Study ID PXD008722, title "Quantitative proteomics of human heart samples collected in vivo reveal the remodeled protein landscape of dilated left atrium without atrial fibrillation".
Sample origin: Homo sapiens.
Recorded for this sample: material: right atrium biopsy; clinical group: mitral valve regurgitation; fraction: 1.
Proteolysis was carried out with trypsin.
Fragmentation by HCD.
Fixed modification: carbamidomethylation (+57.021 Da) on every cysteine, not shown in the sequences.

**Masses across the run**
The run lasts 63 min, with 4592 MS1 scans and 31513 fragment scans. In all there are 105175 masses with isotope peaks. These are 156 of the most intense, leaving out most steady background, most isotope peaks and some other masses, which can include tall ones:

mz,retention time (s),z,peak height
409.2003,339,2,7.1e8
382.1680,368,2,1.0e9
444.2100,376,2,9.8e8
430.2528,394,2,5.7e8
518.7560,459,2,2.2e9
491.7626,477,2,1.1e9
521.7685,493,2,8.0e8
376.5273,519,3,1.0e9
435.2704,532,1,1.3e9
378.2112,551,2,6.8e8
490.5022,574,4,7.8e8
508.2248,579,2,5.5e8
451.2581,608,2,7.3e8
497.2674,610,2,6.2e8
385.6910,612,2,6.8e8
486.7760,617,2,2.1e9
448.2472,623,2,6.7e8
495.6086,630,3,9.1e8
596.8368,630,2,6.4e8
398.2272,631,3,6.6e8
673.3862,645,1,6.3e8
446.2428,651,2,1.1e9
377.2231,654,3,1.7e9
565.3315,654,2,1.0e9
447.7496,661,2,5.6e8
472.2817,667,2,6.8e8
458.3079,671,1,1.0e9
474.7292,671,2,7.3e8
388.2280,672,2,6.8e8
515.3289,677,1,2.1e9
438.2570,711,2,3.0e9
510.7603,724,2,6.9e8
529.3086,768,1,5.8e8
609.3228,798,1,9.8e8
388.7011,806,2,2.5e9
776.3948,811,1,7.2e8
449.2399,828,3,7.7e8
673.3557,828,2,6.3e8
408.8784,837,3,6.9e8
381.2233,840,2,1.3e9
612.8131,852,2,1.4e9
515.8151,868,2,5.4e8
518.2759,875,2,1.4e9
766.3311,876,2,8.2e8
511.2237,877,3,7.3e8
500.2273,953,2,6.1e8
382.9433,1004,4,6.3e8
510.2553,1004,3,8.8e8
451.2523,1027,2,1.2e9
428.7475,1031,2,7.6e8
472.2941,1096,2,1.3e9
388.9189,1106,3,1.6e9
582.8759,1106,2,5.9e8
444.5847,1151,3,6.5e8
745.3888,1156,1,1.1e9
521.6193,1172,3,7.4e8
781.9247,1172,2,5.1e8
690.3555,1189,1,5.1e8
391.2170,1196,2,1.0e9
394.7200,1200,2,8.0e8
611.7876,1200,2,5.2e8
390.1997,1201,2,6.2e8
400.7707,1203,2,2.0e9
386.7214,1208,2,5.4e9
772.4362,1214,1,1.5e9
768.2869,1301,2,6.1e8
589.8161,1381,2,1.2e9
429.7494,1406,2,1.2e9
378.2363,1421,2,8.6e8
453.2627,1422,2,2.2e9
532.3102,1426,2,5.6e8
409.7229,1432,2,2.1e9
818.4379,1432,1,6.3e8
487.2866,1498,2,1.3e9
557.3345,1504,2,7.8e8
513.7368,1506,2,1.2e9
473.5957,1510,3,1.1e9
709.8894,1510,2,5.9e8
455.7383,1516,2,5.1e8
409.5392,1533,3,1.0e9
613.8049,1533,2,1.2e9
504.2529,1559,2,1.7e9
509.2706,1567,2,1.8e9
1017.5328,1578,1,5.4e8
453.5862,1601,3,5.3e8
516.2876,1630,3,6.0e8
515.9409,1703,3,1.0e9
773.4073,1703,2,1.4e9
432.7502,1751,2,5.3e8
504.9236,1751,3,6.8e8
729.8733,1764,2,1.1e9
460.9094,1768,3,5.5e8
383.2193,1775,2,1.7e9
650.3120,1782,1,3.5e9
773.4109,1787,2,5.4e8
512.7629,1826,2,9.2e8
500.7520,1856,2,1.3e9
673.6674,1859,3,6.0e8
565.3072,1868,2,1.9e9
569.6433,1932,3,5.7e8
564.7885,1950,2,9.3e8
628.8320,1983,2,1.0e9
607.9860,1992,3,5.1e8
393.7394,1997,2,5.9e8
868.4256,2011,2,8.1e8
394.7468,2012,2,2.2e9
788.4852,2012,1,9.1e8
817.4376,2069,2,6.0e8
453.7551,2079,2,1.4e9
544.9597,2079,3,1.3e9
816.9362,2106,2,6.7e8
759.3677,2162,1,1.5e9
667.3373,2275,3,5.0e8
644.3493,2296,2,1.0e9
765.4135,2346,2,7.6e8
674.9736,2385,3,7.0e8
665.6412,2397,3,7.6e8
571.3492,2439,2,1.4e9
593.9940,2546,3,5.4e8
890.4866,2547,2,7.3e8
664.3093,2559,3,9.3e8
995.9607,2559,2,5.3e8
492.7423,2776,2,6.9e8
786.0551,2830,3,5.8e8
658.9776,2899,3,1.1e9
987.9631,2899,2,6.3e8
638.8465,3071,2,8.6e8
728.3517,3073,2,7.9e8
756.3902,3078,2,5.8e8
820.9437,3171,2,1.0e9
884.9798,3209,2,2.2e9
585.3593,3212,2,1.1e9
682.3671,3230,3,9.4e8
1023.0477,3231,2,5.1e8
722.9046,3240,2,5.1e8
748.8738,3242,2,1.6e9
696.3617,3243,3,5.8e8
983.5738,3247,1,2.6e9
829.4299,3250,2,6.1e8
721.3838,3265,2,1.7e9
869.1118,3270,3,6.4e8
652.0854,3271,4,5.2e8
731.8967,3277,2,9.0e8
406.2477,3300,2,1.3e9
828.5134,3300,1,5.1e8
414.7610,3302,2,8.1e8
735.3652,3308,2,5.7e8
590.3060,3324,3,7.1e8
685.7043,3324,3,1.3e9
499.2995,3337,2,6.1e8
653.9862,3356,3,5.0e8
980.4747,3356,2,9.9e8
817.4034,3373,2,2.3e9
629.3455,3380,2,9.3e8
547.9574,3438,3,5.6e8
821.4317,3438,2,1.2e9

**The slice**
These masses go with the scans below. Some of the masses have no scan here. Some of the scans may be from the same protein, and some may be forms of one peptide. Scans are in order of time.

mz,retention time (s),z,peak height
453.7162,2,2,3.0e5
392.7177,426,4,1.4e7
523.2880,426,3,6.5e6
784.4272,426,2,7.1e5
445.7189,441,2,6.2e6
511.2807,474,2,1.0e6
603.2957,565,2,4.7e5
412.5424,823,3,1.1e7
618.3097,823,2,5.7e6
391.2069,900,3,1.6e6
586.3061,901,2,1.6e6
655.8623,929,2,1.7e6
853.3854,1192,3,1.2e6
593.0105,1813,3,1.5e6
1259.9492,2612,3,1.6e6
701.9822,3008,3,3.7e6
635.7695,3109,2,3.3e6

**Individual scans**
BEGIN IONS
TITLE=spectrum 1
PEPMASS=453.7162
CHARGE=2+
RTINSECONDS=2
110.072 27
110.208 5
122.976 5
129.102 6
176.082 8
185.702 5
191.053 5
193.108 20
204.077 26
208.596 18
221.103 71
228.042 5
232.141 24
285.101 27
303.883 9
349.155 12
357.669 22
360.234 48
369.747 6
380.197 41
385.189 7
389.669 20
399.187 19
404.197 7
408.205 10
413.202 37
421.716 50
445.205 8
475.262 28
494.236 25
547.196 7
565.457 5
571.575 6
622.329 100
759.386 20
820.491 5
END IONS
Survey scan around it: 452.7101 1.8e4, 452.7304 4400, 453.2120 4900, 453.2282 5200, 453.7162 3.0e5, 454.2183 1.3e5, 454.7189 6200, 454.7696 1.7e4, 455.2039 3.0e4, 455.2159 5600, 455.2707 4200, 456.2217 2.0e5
Ranking: {"M[Oxidation]HFDGRK": "99%"}
Marked peaks:
imm(H)	110.07
y1-H2O	129.10
b2-CH4SO	221.10
b2	285.10
y3	360.23
y6(2+)	380.20
prec-CH4SO(2+)	421.72
prec-NH3(2+)	445.21
y4	475.26
b4	547.20
y5	622.33
y6	759.39

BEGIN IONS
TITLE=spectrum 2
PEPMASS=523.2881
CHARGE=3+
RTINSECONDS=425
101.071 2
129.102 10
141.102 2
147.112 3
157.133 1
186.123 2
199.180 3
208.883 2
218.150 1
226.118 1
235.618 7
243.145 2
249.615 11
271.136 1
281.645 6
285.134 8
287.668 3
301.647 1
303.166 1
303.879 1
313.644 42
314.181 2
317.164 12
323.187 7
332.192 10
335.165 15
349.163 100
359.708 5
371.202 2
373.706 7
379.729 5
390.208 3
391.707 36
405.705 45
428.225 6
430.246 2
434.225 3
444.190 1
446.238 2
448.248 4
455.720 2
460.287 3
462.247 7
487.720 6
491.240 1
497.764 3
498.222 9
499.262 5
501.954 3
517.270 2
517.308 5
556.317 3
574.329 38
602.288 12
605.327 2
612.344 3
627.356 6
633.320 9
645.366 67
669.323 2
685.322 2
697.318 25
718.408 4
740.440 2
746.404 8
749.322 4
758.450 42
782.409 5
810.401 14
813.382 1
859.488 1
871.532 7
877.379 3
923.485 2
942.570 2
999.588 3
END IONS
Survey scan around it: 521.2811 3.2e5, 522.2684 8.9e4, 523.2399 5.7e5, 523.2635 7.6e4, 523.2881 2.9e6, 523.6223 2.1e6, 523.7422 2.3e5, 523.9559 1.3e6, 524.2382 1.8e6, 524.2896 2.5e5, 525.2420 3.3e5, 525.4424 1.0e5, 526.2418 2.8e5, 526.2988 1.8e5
Ranking: {"RM[Oxidation]GHAGAIIAGGKGGAK": "99%"}
Marked peaks:
y1-H2O	129.10
y1	147.11
internal GK	186.12
y2	218.15
internal GGK	243.15
b4(2+)	249.62
b5(2+)	285.13
y7(2+)	287.67
b6(2+)	313.64
y4-H2O	314.18
y8(2+)	323.19
y4	332.19
b7(2+)	349.16
y9(2+)	379.73
b8(2+)	405.71
b4-CH4SO	434.23
y5	460.29
b9(2+)	462.25
b10(2+)	497.76
b4	498.22
prec-CH4SO(3+)	501.95
b11-H2O(2+)	517.27
y6	517.31
y7	574.33
b7-CH4SO	633.32
y8	645.37
a7	669.32
b7	697.32
b8-CH4SO	746.40
y9	758.45
a8	782.41
b8	810.40
b9-CH4SO	859.49
y10	871.53
b9	923.49
y11	942.57
y12	999.59

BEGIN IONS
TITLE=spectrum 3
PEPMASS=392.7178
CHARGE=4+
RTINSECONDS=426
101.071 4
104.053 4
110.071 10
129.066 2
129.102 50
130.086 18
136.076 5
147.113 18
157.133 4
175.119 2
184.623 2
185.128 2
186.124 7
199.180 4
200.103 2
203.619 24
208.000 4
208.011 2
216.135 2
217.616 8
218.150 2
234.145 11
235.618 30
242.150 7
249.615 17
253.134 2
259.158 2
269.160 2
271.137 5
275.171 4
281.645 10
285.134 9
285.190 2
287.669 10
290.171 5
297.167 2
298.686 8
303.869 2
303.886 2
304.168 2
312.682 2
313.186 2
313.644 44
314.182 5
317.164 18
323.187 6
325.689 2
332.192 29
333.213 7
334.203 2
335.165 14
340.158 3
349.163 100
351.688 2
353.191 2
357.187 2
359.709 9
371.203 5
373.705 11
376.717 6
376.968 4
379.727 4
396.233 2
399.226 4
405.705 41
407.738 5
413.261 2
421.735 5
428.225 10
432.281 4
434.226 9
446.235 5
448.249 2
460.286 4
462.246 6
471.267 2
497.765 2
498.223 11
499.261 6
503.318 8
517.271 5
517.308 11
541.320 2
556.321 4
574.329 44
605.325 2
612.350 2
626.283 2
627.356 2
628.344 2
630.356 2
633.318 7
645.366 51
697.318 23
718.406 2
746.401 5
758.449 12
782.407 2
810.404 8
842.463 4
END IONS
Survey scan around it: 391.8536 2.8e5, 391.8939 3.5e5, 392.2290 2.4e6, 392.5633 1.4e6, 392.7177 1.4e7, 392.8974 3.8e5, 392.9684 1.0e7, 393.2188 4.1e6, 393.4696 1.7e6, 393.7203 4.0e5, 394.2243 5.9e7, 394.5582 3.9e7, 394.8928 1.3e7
The same neutral mass as scan 2, at another charge and at about the same time. The peaks in common include scan 2's y5, y6, y7, y7(2+), y8, y8(2+), y9 and y9(2+).
Ranking: {"RM[Oxidation]GHAGAIIAGGKGGAK": "99%"}
Marked peaks:
internal AG-CO	101.07
imm(M)	104.05
imm(H)	110.07
internal AG	129.07
y1-H2O	129.10
y1-NH3	130.09
y1	147.11
internal AI-CO	157.13
internal AI	185.13
internal GK	186.12
internal AGA	200.10
y2	218.15
internal GAI	242.15
b4(2+)	249.62
y6(2+)	259.16
y3	275.17
b5(2+)	285.13
y7(2+)	287.67
b3-CH4SO	297.17
internal AGAI	313.19
b6(2+)	313.64
y4-H2O	314.18
y8(2+)	323.19
y4	332.19
b7-H2O(2+)	340.16
b7(2+)	349.16
prec-CH4SO(4+)	376.72
prec-CH4SO(4+) M+1	376.97
y9(2+)	379.73
b8(2+)	405.71
b4-CH4SO	434.23
y5	460.29
b9(2+)	462.25
b10(2+)	497.77
b4	498.22
b11-H2O(2+)	517.27
y6	517.31
y7	574.33
b6	626.28
y8-NH3	628.34
b7-CH4SO	633.32
y8	645.37
b7	697.32
b8-CH4SO	746.40
y9	758.45
a8	782.41
b8	810.40

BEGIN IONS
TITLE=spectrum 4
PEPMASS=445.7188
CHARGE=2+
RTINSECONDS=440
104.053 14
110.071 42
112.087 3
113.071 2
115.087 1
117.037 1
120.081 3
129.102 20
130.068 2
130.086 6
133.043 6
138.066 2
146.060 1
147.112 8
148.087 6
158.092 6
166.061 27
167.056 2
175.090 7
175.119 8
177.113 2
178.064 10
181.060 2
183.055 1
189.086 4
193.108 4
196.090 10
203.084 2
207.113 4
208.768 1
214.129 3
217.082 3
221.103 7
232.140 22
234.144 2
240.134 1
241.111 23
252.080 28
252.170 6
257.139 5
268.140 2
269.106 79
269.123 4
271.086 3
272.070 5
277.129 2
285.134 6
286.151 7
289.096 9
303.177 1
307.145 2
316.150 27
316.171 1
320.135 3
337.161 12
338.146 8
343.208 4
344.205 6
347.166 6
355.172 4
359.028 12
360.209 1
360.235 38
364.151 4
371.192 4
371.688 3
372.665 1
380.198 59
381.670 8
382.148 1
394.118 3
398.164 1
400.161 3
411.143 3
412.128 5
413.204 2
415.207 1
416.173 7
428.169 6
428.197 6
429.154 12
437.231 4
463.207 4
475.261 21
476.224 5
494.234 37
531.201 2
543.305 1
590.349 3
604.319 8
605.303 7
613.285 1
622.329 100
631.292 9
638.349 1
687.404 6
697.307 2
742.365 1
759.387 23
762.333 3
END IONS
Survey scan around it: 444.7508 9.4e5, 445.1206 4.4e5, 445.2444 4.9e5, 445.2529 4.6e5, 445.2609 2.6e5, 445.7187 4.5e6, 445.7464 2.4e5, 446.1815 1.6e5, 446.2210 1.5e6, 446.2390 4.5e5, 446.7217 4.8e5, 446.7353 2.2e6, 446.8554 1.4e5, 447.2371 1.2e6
Compared with scan 1, the neutral mass is about 15.99 Da lighter. The peaks in common include that scan's y3, y4, y5, y6 and y6(2+). Shifted by that mass: scan 1's b2 to 269.11, b4 to 531.20.
Ranking: {"MHFDGRK": "98%"}
Marked peaks:
imm(M)	104.05
imm(H)	110.07
imm(R-NH3)	112.09
imm(F)	120.08
y1-H2O	129.10
y1-NH3	130.09
y1	147.11
internal GR	214.13
a2	241.11
internal HF-CO	257.14
b2	269.11
internal HF	285.13
y3-NH3	343.21
y3	360.24
b6-NH3(2+)	364.15
y6-H2O(2+)	371.19
y6-NH3(2+)	371.69
b6(2+)	372.67
y6(2+)	380.20
b3-H2O	398.16
internal HFD	400.16
b3	416.17
y4	475.26
internal FDGR	476.22
b4	531.20
y5-H2O	604.32
y5-NH3	605.30
y5	622.33
y6-NH3	742.37
y6	759.39

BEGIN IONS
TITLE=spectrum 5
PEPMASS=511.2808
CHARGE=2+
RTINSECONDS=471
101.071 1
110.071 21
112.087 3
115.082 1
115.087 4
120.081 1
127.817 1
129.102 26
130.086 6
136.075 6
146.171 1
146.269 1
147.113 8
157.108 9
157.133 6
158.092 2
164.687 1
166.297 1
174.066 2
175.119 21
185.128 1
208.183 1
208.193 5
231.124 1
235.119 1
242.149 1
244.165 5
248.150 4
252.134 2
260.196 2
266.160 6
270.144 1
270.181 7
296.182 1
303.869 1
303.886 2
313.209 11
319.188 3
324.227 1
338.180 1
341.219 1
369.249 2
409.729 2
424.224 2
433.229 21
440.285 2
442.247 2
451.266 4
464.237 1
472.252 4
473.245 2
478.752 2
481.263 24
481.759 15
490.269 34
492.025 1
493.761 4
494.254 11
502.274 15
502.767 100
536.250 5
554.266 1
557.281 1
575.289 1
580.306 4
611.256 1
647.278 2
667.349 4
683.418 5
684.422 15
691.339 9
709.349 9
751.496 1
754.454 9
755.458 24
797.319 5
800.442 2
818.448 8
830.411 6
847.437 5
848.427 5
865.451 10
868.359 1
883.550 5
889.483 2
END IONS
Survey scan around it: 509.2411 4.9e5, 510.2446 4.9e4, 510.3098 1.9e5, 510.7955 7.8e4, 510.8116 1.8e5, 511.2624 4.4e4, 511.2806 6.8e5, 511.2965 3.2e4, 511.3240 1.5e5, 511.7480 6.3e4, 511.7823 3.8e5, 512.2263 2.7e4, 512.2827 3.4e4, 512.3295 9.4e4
Ranking: {"RREELYR": "99%"}
Marked peaks:
imm(R-NH3)	112.09
imm(Y)	136.08
y1-H2O	157.11
y1-NH3	158.09
y1	175.12
b2-NH3	296.18
b2	313.21
y2	338.18
b6(2+)	424.22
y6(2+)	433.23
b3	442.25
y3	451.27
prec-H2O(2+)	502.27
prec-NH3(2+)	502.77
b4-NH3	554.27
y4	580.31
b5-NH3	667.35
y5-H2O	691.34
y5	709.35
b6-NH3	830.41
b6	847.44
y6-NH3	848.43
y6	865.45

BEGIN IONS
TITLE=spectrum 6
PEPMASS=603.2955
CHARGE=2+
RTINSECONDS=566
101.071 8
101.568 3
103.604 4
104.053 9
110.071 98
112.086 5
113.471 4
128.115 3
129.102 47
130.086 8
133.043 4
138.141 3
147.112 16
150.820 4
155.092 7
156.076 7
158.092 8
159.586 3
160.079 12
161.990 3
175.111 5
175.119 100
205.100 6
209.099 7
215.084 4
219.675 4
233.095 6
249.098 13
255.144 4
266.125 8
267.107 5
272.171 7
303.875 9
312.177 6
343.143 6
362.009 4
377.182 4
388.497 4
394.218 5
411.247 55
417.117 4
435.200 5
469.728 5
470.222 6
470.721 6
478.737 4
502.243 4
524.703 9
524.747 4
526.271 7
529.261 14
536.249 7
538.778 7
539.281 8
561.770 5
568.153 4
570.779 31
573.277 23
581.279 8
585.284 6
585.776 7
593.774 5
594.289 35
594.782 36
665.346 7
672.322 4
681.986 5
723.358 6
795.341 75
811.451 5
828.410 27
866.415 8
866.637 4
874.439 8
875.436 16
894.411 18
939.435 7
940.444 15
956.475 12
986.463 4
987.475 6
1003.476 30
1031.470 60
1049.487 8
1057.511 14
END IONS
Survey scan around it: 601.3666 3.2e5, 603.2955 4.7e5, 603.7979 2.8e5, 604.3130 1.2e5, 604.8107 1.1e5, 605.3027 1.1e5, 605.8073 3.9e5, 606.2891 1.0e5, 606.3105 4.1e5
Ranking: {"MTQYRDVHR": "85%", "none of these": "15%"}
Marked peaks:
imm(Q)	101.07
imm(M)	104.05
imm(H)	110.07
imm(R-NH3)	112.09
y1-NH3	158.09
y1	175.12
a2	205.10
b2-H2O	215.08
b2	233.10
y2	312.18
b3-H2O	343.14
y3-NH3	394.22
y3	411.25
internal YRD	435.20
y7-NH3(2+)	478.74
y4	526.27
y8-NH3(2+)	529.26
prec-H2O(2+)	594.29
prec-NH3(2+)	594.78
y5-NH3	665.35
b6	795.34
y6-NH3	828.41
a7	866.42
b7	894.41
y7-NH3	956.48
a8	1003.48
b8	1031.47
y8-NH3	1057.51

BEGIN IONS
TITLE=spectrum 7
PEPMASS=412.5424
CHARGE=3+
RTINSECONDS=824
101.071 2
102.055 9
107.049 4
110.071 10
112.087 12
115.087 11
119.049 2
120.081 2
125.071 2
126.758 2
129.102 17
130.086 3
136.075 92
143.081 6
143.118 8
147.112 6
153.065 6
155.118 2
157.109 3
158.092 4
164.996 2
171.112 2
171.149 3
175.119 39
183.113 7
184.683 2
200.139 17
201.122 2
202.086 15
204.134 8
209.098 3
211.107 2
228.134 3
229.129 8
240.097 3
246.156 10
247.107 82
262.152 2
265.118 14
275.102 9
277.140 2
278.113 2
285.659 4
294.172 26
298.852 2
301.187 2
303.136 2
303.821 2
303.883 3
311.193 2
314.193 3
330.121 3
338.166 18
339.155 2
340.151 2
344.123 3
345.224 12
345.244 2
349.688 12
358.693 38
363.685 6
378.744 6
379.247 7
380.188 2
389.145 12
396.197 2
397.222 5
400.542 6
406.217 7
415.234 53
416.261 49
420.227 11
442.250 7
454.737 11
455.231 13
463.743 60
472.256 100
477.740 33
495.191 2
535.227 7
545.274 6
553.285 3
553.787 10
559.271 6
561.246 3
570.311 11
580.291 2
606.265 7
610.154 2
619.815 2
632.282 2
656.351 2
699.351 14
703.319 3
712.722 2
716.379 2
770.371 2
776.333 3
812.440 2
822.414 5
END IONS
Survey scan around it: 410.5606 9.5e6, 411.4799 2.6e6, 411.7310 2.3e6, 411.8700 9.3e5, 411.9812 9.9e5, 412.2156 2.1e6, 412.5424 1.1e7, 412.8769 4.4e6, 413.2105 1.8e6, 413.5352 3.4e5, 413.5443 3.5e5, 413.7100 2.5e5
Ranking: {"EYNLEQQRR": "99%"}
Marked peaks:
imm(Q)	101.07
a1	102.06
imm(R-NH3)	112.09
imm(Y)	136.08
y1-H2O	157.11
y1-NH3	158.09
y1	175.12
internal NL-CO	200.14
internal NL	228.13
a2	265.12
b2-H2O	275.10
internal YN	278.11
y4-NH3(2+)	285.66
y4(2+)	294.17
y2-NH3	314.19
y5-H2O(2+)	349.69
y5(2+)	358.69
b3-H2O	389.15
y6(2+)	415.23
y3-NH3	442.25
y7-NH3(2+)	463.74
y7(2+)	472.26
y8-NH3(2+)	545.27
y8(2+)	553.79
y4-NH3	570.31
y5-NH3	699.35
y5	716.38
y6-NH3	812.44

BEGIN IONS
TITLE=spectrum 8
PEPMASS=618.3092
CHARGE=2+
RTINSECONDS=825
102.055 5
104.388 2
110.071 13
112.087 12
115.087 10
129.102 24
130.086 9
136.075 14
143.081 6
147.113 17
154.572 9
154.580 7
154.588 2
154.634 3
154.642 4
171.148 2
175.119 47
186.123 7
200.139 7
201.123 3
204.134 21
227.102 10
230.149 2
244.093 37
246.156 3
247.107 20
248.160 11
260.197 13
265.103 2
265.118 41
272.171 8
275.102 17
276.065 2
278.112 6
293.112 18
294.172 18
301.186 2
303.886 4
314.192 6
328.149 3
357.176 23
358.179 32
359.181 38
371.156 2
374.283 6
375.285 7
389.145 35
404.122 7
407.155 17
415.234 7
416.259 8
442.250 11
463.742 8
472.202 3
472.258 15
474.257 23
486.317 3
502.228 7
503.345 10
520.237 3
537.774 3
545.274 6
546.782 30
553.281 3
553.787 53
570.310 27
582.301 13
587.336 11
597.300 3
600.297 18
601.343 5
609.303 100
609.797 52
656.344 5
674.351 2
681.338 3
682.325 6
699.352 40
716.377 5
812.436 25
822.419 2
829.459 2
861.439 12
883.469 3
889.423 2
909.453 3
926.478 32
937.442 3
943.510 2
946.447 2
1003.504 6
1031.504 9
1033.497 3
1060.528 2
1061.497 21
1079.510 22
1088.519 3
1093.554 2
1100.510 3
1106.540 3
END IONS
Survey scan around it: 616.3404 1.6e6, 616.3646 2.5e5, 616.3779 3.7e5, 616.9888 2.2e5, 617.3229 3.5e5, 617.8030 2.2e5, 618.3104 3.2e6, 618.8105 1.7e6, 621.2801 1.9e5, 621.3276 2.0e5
Same neutral mass as scan 7, in a different charge state and at about the same time. Shared peaks include scan 7's y1, y4(2+), y5, y6(2+), y7(2+) and y8(2+).
Ranking: {"EYNLEQQRR": "99%"}
Marked peaks:
a1	102.06
imm(R-NH3)	112.09
imm(Y)	136.08
y1	175.12
a2	265.12
b2-H2O	275.10
internal YN	278.11
b2	293.11
y4(2+)	294.17
y2-NH3	314.19
internal NLE	357.18
b3-H2O	389.15
b3	407.16
y6(2+)	415.23
y3-NH3	442.25
y7-NH3(2+)	463.74
y7(2+)	472.26
b4-H2O	502.23
b4	520.24
y8-NH3(2+)	545.27
y8(2+)	553.79
y4-NH3	570.31
y4	587.34
prec-H2O(2+)	609.30
prec-NH3(2+)	609.80
y5-NH3	699.35
y5	716.38
y6-NH3	812.44
y6	829.46
y7-NH3	926.48
y7	943.51
a8	1033.50
b8	1061.50

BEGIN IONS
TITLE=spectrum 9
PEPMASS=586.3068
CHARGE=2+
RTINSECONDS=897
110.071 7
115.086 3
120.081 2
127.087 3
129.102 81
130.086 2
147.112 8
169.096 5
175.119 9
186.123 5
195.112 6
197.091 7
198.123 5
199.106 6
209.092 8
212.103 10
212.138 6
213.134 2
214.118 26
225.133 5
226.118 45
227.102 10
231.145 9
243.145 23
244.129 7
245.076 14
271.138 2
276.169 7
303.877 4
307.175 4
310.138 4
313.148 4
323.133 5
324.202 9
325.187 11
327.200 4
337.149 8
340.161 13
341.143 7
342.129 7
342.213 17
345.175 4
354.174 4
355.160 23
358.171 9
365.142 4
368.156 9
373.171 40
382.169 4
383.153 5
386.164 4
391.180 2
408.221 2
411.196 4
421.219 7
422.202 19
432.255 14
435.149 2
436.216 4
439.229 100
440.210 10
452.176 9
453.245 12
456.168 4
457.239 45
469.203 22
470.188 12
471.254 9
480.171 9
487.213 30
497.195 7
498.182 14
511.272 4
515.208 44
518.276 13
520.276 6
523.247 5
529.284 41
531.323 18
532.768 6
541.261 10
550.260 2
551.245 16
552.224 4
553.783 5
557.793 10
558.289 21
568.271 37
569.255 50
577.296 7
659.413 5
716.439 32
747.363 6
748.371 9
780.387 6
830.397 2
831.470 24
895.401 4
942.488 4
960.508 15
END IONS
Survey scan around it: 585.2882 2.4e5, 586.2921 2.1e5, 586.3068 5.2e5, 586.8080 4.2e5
Ranking: {"GGPEDGKVSGLR": "99%"}
Marked peaks:
y1	175.12
b3	212.10
a4	313.15
b4-H2O	323.13
b4	341.14
y4	432.26
b5	456.17
y10-H2O(2+)	520.28
y10(2+)	529.28
y5	531.32
y11(2+)	557.79
prec-H2O(2+)	577.30
y6	659.41
y7	716.44
y8	831.47
y9-H2O	942.49
y9	960.51

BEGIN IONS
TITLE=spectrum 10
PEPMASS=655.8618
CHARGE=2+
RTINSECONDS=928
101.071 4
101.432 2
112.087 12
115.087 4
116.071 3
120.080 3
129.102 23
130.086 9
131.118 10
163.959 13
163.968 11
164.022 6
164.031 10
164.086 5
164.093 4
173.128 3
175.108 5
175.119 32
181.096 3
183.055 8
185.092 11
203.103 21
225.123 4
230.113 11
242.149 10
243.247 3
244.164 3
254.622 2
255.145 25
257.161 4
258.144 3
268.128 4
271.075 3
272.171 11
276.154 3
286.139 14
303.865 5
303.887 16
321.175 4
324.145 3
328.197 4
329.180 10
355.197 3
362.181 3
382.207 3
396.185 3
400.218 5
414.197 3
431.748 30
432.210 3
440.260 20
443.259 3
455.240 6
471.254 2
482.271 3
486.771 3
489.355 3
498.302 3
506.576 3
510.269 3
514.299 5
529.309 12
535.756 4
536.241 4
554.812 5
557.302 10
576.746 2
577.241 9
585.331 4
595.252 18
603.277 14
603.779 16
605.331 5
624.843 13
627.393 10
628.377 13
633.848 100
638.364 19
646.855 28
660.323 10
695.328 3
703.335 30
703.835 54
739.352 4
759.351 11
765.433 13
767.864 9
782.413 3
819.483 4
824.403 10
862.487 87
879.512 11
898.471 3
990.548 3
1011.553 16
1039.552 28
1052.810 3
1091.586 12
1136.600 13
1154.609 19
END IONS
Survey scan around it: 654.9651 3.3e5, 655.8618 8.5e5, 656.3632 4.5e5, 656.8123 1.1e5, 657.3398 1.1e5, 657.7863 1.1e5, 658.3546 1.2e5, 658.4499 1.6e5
Ranking: {"TTTQPPRGSIPR": "98%"}
Marked peaks:
imm(Q)	101.07
imm(R-NH3)	112.09
a2	175.11
y1	175.12
b2-H2O	185.09
b2	203.10
y2-NH3	255.15
internal GSI	258.14
y2	272.17
a3	276.15
b3-H2O	286.14
internal GSIP	355.20
b4-H2O	414.20
y8-NH3(2+)	431.75
b4	432.21
y8(2+)	440.26
y5	529.31
y10(2+)	554.81
y11(2+)	605.33
prec-H2O(2+)	646.86
y7-NH3	765.43
b7	782.41
y8-NH3	862.49
y8	879.51
y9-NH3	990.55
a10	1011.55
b10	1039.55
y10-NH3	1091.59
b11	1136.60

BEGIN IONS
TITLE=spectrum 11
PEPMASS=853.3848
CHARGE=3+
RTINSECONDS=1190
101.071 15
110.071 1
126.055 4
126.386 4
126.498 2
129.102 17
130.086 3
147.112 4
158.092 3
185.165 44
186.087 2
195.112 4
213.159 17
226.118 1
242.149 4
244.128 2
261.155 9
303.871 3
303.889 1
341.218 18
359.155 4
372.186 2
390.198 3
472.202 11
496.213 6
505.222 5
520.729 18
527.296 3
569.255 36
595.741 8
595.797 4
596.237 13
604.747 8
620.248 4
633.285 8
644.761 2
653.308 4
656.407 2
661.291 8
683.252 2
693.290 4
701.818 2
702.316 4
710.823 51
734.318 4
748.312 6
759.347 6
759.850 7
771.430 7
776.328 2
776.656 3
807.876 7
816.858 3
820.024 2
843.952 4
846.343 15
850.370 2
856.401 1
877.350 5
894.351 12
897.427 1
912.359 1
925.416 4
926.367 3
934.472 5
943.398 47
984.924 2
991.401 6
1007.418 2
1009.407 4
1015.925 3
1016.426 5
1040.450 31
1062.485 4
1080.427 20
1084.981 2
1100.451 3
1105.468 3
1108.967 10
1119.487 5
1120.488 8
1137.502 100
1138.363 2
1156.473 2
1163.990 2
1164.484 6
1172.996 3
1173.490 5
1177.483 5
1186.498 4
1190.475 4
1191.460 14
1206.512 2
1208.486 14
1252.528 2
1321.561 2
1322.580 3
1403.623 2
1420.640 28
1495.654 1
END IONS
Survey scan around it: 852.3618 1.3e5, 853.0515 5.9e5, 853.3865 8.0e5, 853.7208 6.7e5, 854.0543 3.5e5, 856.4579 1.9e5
Ranking: {"VIQWCTHHKDDPPPPEDDENK as its M+1 isotope": "99%"}
Marked peaks:
imm(Q)	101.07
imm(H)	110.07
y1-H2O	129.10
y1-NH3	130.09
y1	147.11
a2	185.17
internal PP	195.11
b2	213.16
internal IQ	242.15
y2-NH3	244.13
y2	261.16
b3	341.22
internal KDD	359.16
y3-H2O	372.19
y3	390.20
y8(2+)	472.20
internal HKDD	496.21
y4	505.22
y9(2+)	520.73
b4	527.30
y10(2+)	569.26
b9(2+)	595.80
y5	620.25
internal PPPPED	633.29
b10(2+)	653.31
internal PPEDDE	683.25
b11-H2O(2+)	701.82
b11-NH3(2+)	702.32
b11(2+)	710.82
b12(2+)	759.35
b12(2+) M+1	759.85
b13(2+)	807.88
y14(2+)	816.86
y20(3+)	820.02
y7	846.34
b14(2+)	856.40
y8-NH3	926.37
y8	943.40
y17-NH3(2+)	1007.42
y17(2+)	1015.93
y17(2+) M+1	1016.43
y9	1040.45
b8	1062.49
y18-NH3(2+)	1100.45
y18(2+)	1108.97
y10-H2O	1119.49
y10-H2O M+1	1120.49
y10	1137.50
y19-H2O(2+)	1163.99
y19-NH3(2+)	1164.48
y19(2+)	1173.00
y19(2+) M+1	1173.49
y11	1252.53
b11-NH3	1403.62
b11	1420.64
y13	1495.65

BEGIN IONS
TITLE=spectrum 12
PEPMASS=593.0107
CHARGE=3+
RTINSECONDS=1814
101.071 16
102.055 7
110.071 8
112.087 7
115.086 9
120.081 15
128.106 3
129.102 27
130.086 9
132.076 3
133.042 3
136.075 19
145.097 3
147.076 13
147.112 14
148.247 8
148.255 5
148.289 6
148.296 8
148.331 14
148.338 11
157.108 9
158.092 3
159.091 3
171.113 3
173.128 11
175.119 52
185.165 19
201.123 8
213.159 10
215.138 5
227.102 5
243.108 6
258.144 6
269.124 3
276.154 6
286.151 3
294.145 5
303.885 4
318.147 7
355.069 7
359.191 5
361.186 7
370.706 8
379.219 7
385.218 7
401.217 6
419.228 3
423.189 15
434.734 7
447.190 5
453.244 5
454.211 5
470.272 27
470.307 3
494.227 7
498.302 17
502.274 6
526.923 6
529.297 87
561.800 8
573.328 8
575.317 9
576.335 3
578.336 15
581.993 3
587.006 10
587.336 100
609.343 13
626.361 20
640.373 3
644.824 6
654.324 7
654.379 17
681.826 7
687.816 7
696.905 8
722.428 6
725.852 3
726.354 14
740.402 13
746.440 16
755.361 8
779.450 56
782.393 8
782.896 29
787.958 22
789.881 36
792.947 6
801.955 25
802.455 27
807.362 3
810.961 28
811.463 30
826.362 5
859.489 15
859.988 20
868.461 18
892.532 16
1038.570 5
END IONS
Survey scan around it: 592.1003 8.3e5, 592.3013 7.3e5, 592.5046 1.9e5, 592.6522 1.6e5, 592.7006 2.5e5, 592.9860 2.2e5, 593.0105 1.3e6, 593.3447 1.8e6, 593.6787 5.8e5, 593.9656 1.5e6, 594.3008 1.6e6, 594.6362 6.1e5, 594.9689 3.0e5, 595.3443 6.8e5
Ranking: {"REVLQNQLGIRPPTR": "99%"}
Marked peaks:
imm(Q)	101.07
imm(E)	102.06
imm(R-NH3)	112.09
y1-H2O	157.11
y1-NH3	158.09
internal LG	171.11
y1	175.12
internal VL-CO	185.17
internal VL	213.16
internal QN	243.11
b2-NH3	269.12
b2	286.15
b6(2+)	370.71
b3	385.22
b7(2+)	434.73
y4-NH3	453.24
y4	470.27
a4	470.31
b4	498.30
prec-H2O(3+)	587.01
prec-NH3(3+)	587.34
b5	626.36
b11(2+)	654.38
y12(2+)	696.91
y6-NH3	722.43
b6	740.40
y13(2+)	746.44
y7-NH3	779.45
b14-H2O(2+)	792.95
b14(2+)	801.96
y14-NH3(2+)	802.46
y14(2+)	810.96
y14(2+) M+1	811.46
b7	868.46
y8-NH3	892.53
b9	1038.57

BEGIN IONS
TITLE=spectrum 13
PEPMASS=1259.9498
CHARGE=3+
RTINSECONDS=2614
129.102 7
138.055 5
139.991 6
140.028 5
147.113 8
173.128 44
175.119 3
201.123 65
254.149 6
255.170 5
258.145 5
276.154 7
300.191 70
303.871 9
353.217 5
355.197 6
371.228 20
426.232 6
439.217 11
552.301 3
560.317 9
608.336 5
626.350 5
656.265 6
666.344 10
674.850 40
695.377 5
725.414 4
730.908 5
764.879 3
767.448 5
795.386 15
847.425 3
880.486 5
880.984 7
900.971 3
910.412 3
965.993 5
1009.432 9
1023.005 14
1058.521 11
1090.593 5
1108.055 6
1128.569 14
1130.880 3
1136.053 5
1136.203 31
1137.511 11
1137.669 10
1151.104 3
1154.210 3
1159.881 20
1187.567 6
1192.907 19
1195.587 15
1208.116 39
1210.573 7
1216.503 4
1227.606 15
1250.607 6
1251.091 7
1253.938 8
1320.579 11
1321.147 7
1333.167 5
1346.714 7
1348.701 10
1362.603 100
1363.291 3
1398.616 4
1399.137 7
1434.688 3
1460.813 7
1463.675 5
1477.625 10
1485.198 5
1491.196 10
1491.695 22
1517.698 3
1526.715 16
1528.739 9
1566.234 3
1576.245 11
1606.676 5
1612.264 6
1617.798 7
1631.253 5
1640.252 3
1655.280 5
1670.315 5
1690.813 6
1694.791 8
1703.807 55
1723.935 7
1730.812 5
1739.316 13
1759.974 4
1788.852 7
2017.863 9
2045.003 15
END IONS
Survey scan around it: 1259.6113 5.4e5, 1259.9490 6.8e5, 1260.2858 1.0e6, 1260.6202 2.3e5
Ranking: {"TVVAPSAVAGKRPPEPTTPWQEDPEPEDENLYEK as its M+1 isotope": "99%"}
Marked peaks:
y1-H2O	129.10
y1	147.11
a2	173.13
b2	201.12
y2-H2O	258.15
y2	276.15
b3	300.19
b4-H2O	353.22
internal VAPS	355.20
b4	371.23
internal PSAVA	426.23
y3	439.22
y4	552.30
b7-H2O	608.34
b7	626.35
internal PWQED	656.27
y5	666.34
b8	725.41
b15(2+)	730.91
y6	795.39
b18(2+)	880.49
b18(2+) M+1	880.98
y7	910.41
y16(2+)	1009.43
b12	1137.67
y31(3+)	1159.88
y32(3+)	1192.91
b23(2+)	1208.12
prec-NH3(3+)	1253.94
y22(2+)	1320.58
y11	1362.60
y23(2+)	1398.62
b15	1460.81
y12	1477.63
y25(2+)	1491.20
y25(2+) M+1	1491.70
y26-H2O(2+)	1517.70
y26(2+)	1526.72
y27(2+)	1576.25
y13	1606.68
y29(2+)	1655.28
y30-H2O(2+)	1694.79
y30(2+)	1703.81
y31-NH3(2+)	1730.81
y31(2+)	1739.32
b18	1759.97
y32(2+)	1788.85
y16	2017.86

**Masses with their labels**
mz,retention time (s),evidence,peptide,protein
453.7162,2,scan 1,M[Oxidation]HFDGRK,SPEG
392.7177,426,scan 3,RM[Oxidation]GHAGAIIAGGKGGAK,SUCLG1
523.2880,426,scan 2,RM[Oxidation]GHAGAIIAGGKGGAK,SUCLG1
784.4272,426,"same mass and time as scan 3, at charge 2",RM[Oxidation]GHAGAIIAGGKGGAK,SUCLG1
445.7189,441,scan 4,MHFDGRK,SPEG
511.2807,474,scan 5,RREELYR,NCOA5
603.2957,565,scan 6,MTQYRDVHR,SPEG
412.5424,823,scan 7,EYNLEQQRR,HUWE1
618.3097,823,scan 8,EYNLEQQRR,HUWE1
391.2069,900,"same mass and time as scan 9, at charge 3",GGPEDGKVSGLR,SPEG
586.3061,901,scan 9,GGPEDGKVSGLR,SPEG
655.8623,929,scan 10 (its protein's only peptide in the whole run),TTTQPPRGSIPR,FAM241B (rests on one peptide)
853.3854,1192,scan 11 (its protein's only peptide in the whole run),VIQWCTHHKDDPPPPEDDENK as its M+1 isotope,SKP1 (rests on one peptide)
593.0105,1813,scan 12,REVLQNQLGIRPPTR,HUWE1
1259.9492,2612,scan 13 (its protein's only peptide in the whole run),TVVAPSAVAGKRPPEPTTPWQEDPEPEDENLYEK as its M+1 isotope,NDUFB11 (rests on one peptide)
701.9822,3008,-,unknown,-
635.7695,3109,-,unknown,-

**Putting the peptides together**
- Scans 1, 4, 6 and 9: 3 peptides of Striated muscle preferentially expressed protein kinase (SPEG, Q15772). These scans cover residues 1017-1023, 1236-1244 and 2077-2088 of its 3267 residues.
- Scans 7, 8 and 12: 2 peptides of E3 ubiquitin-protein ligase HUWE1 (HUWE1, Q7Z6Z7). These scans cover residues 2982-2996 and 3647-3655 of its 4374 residues.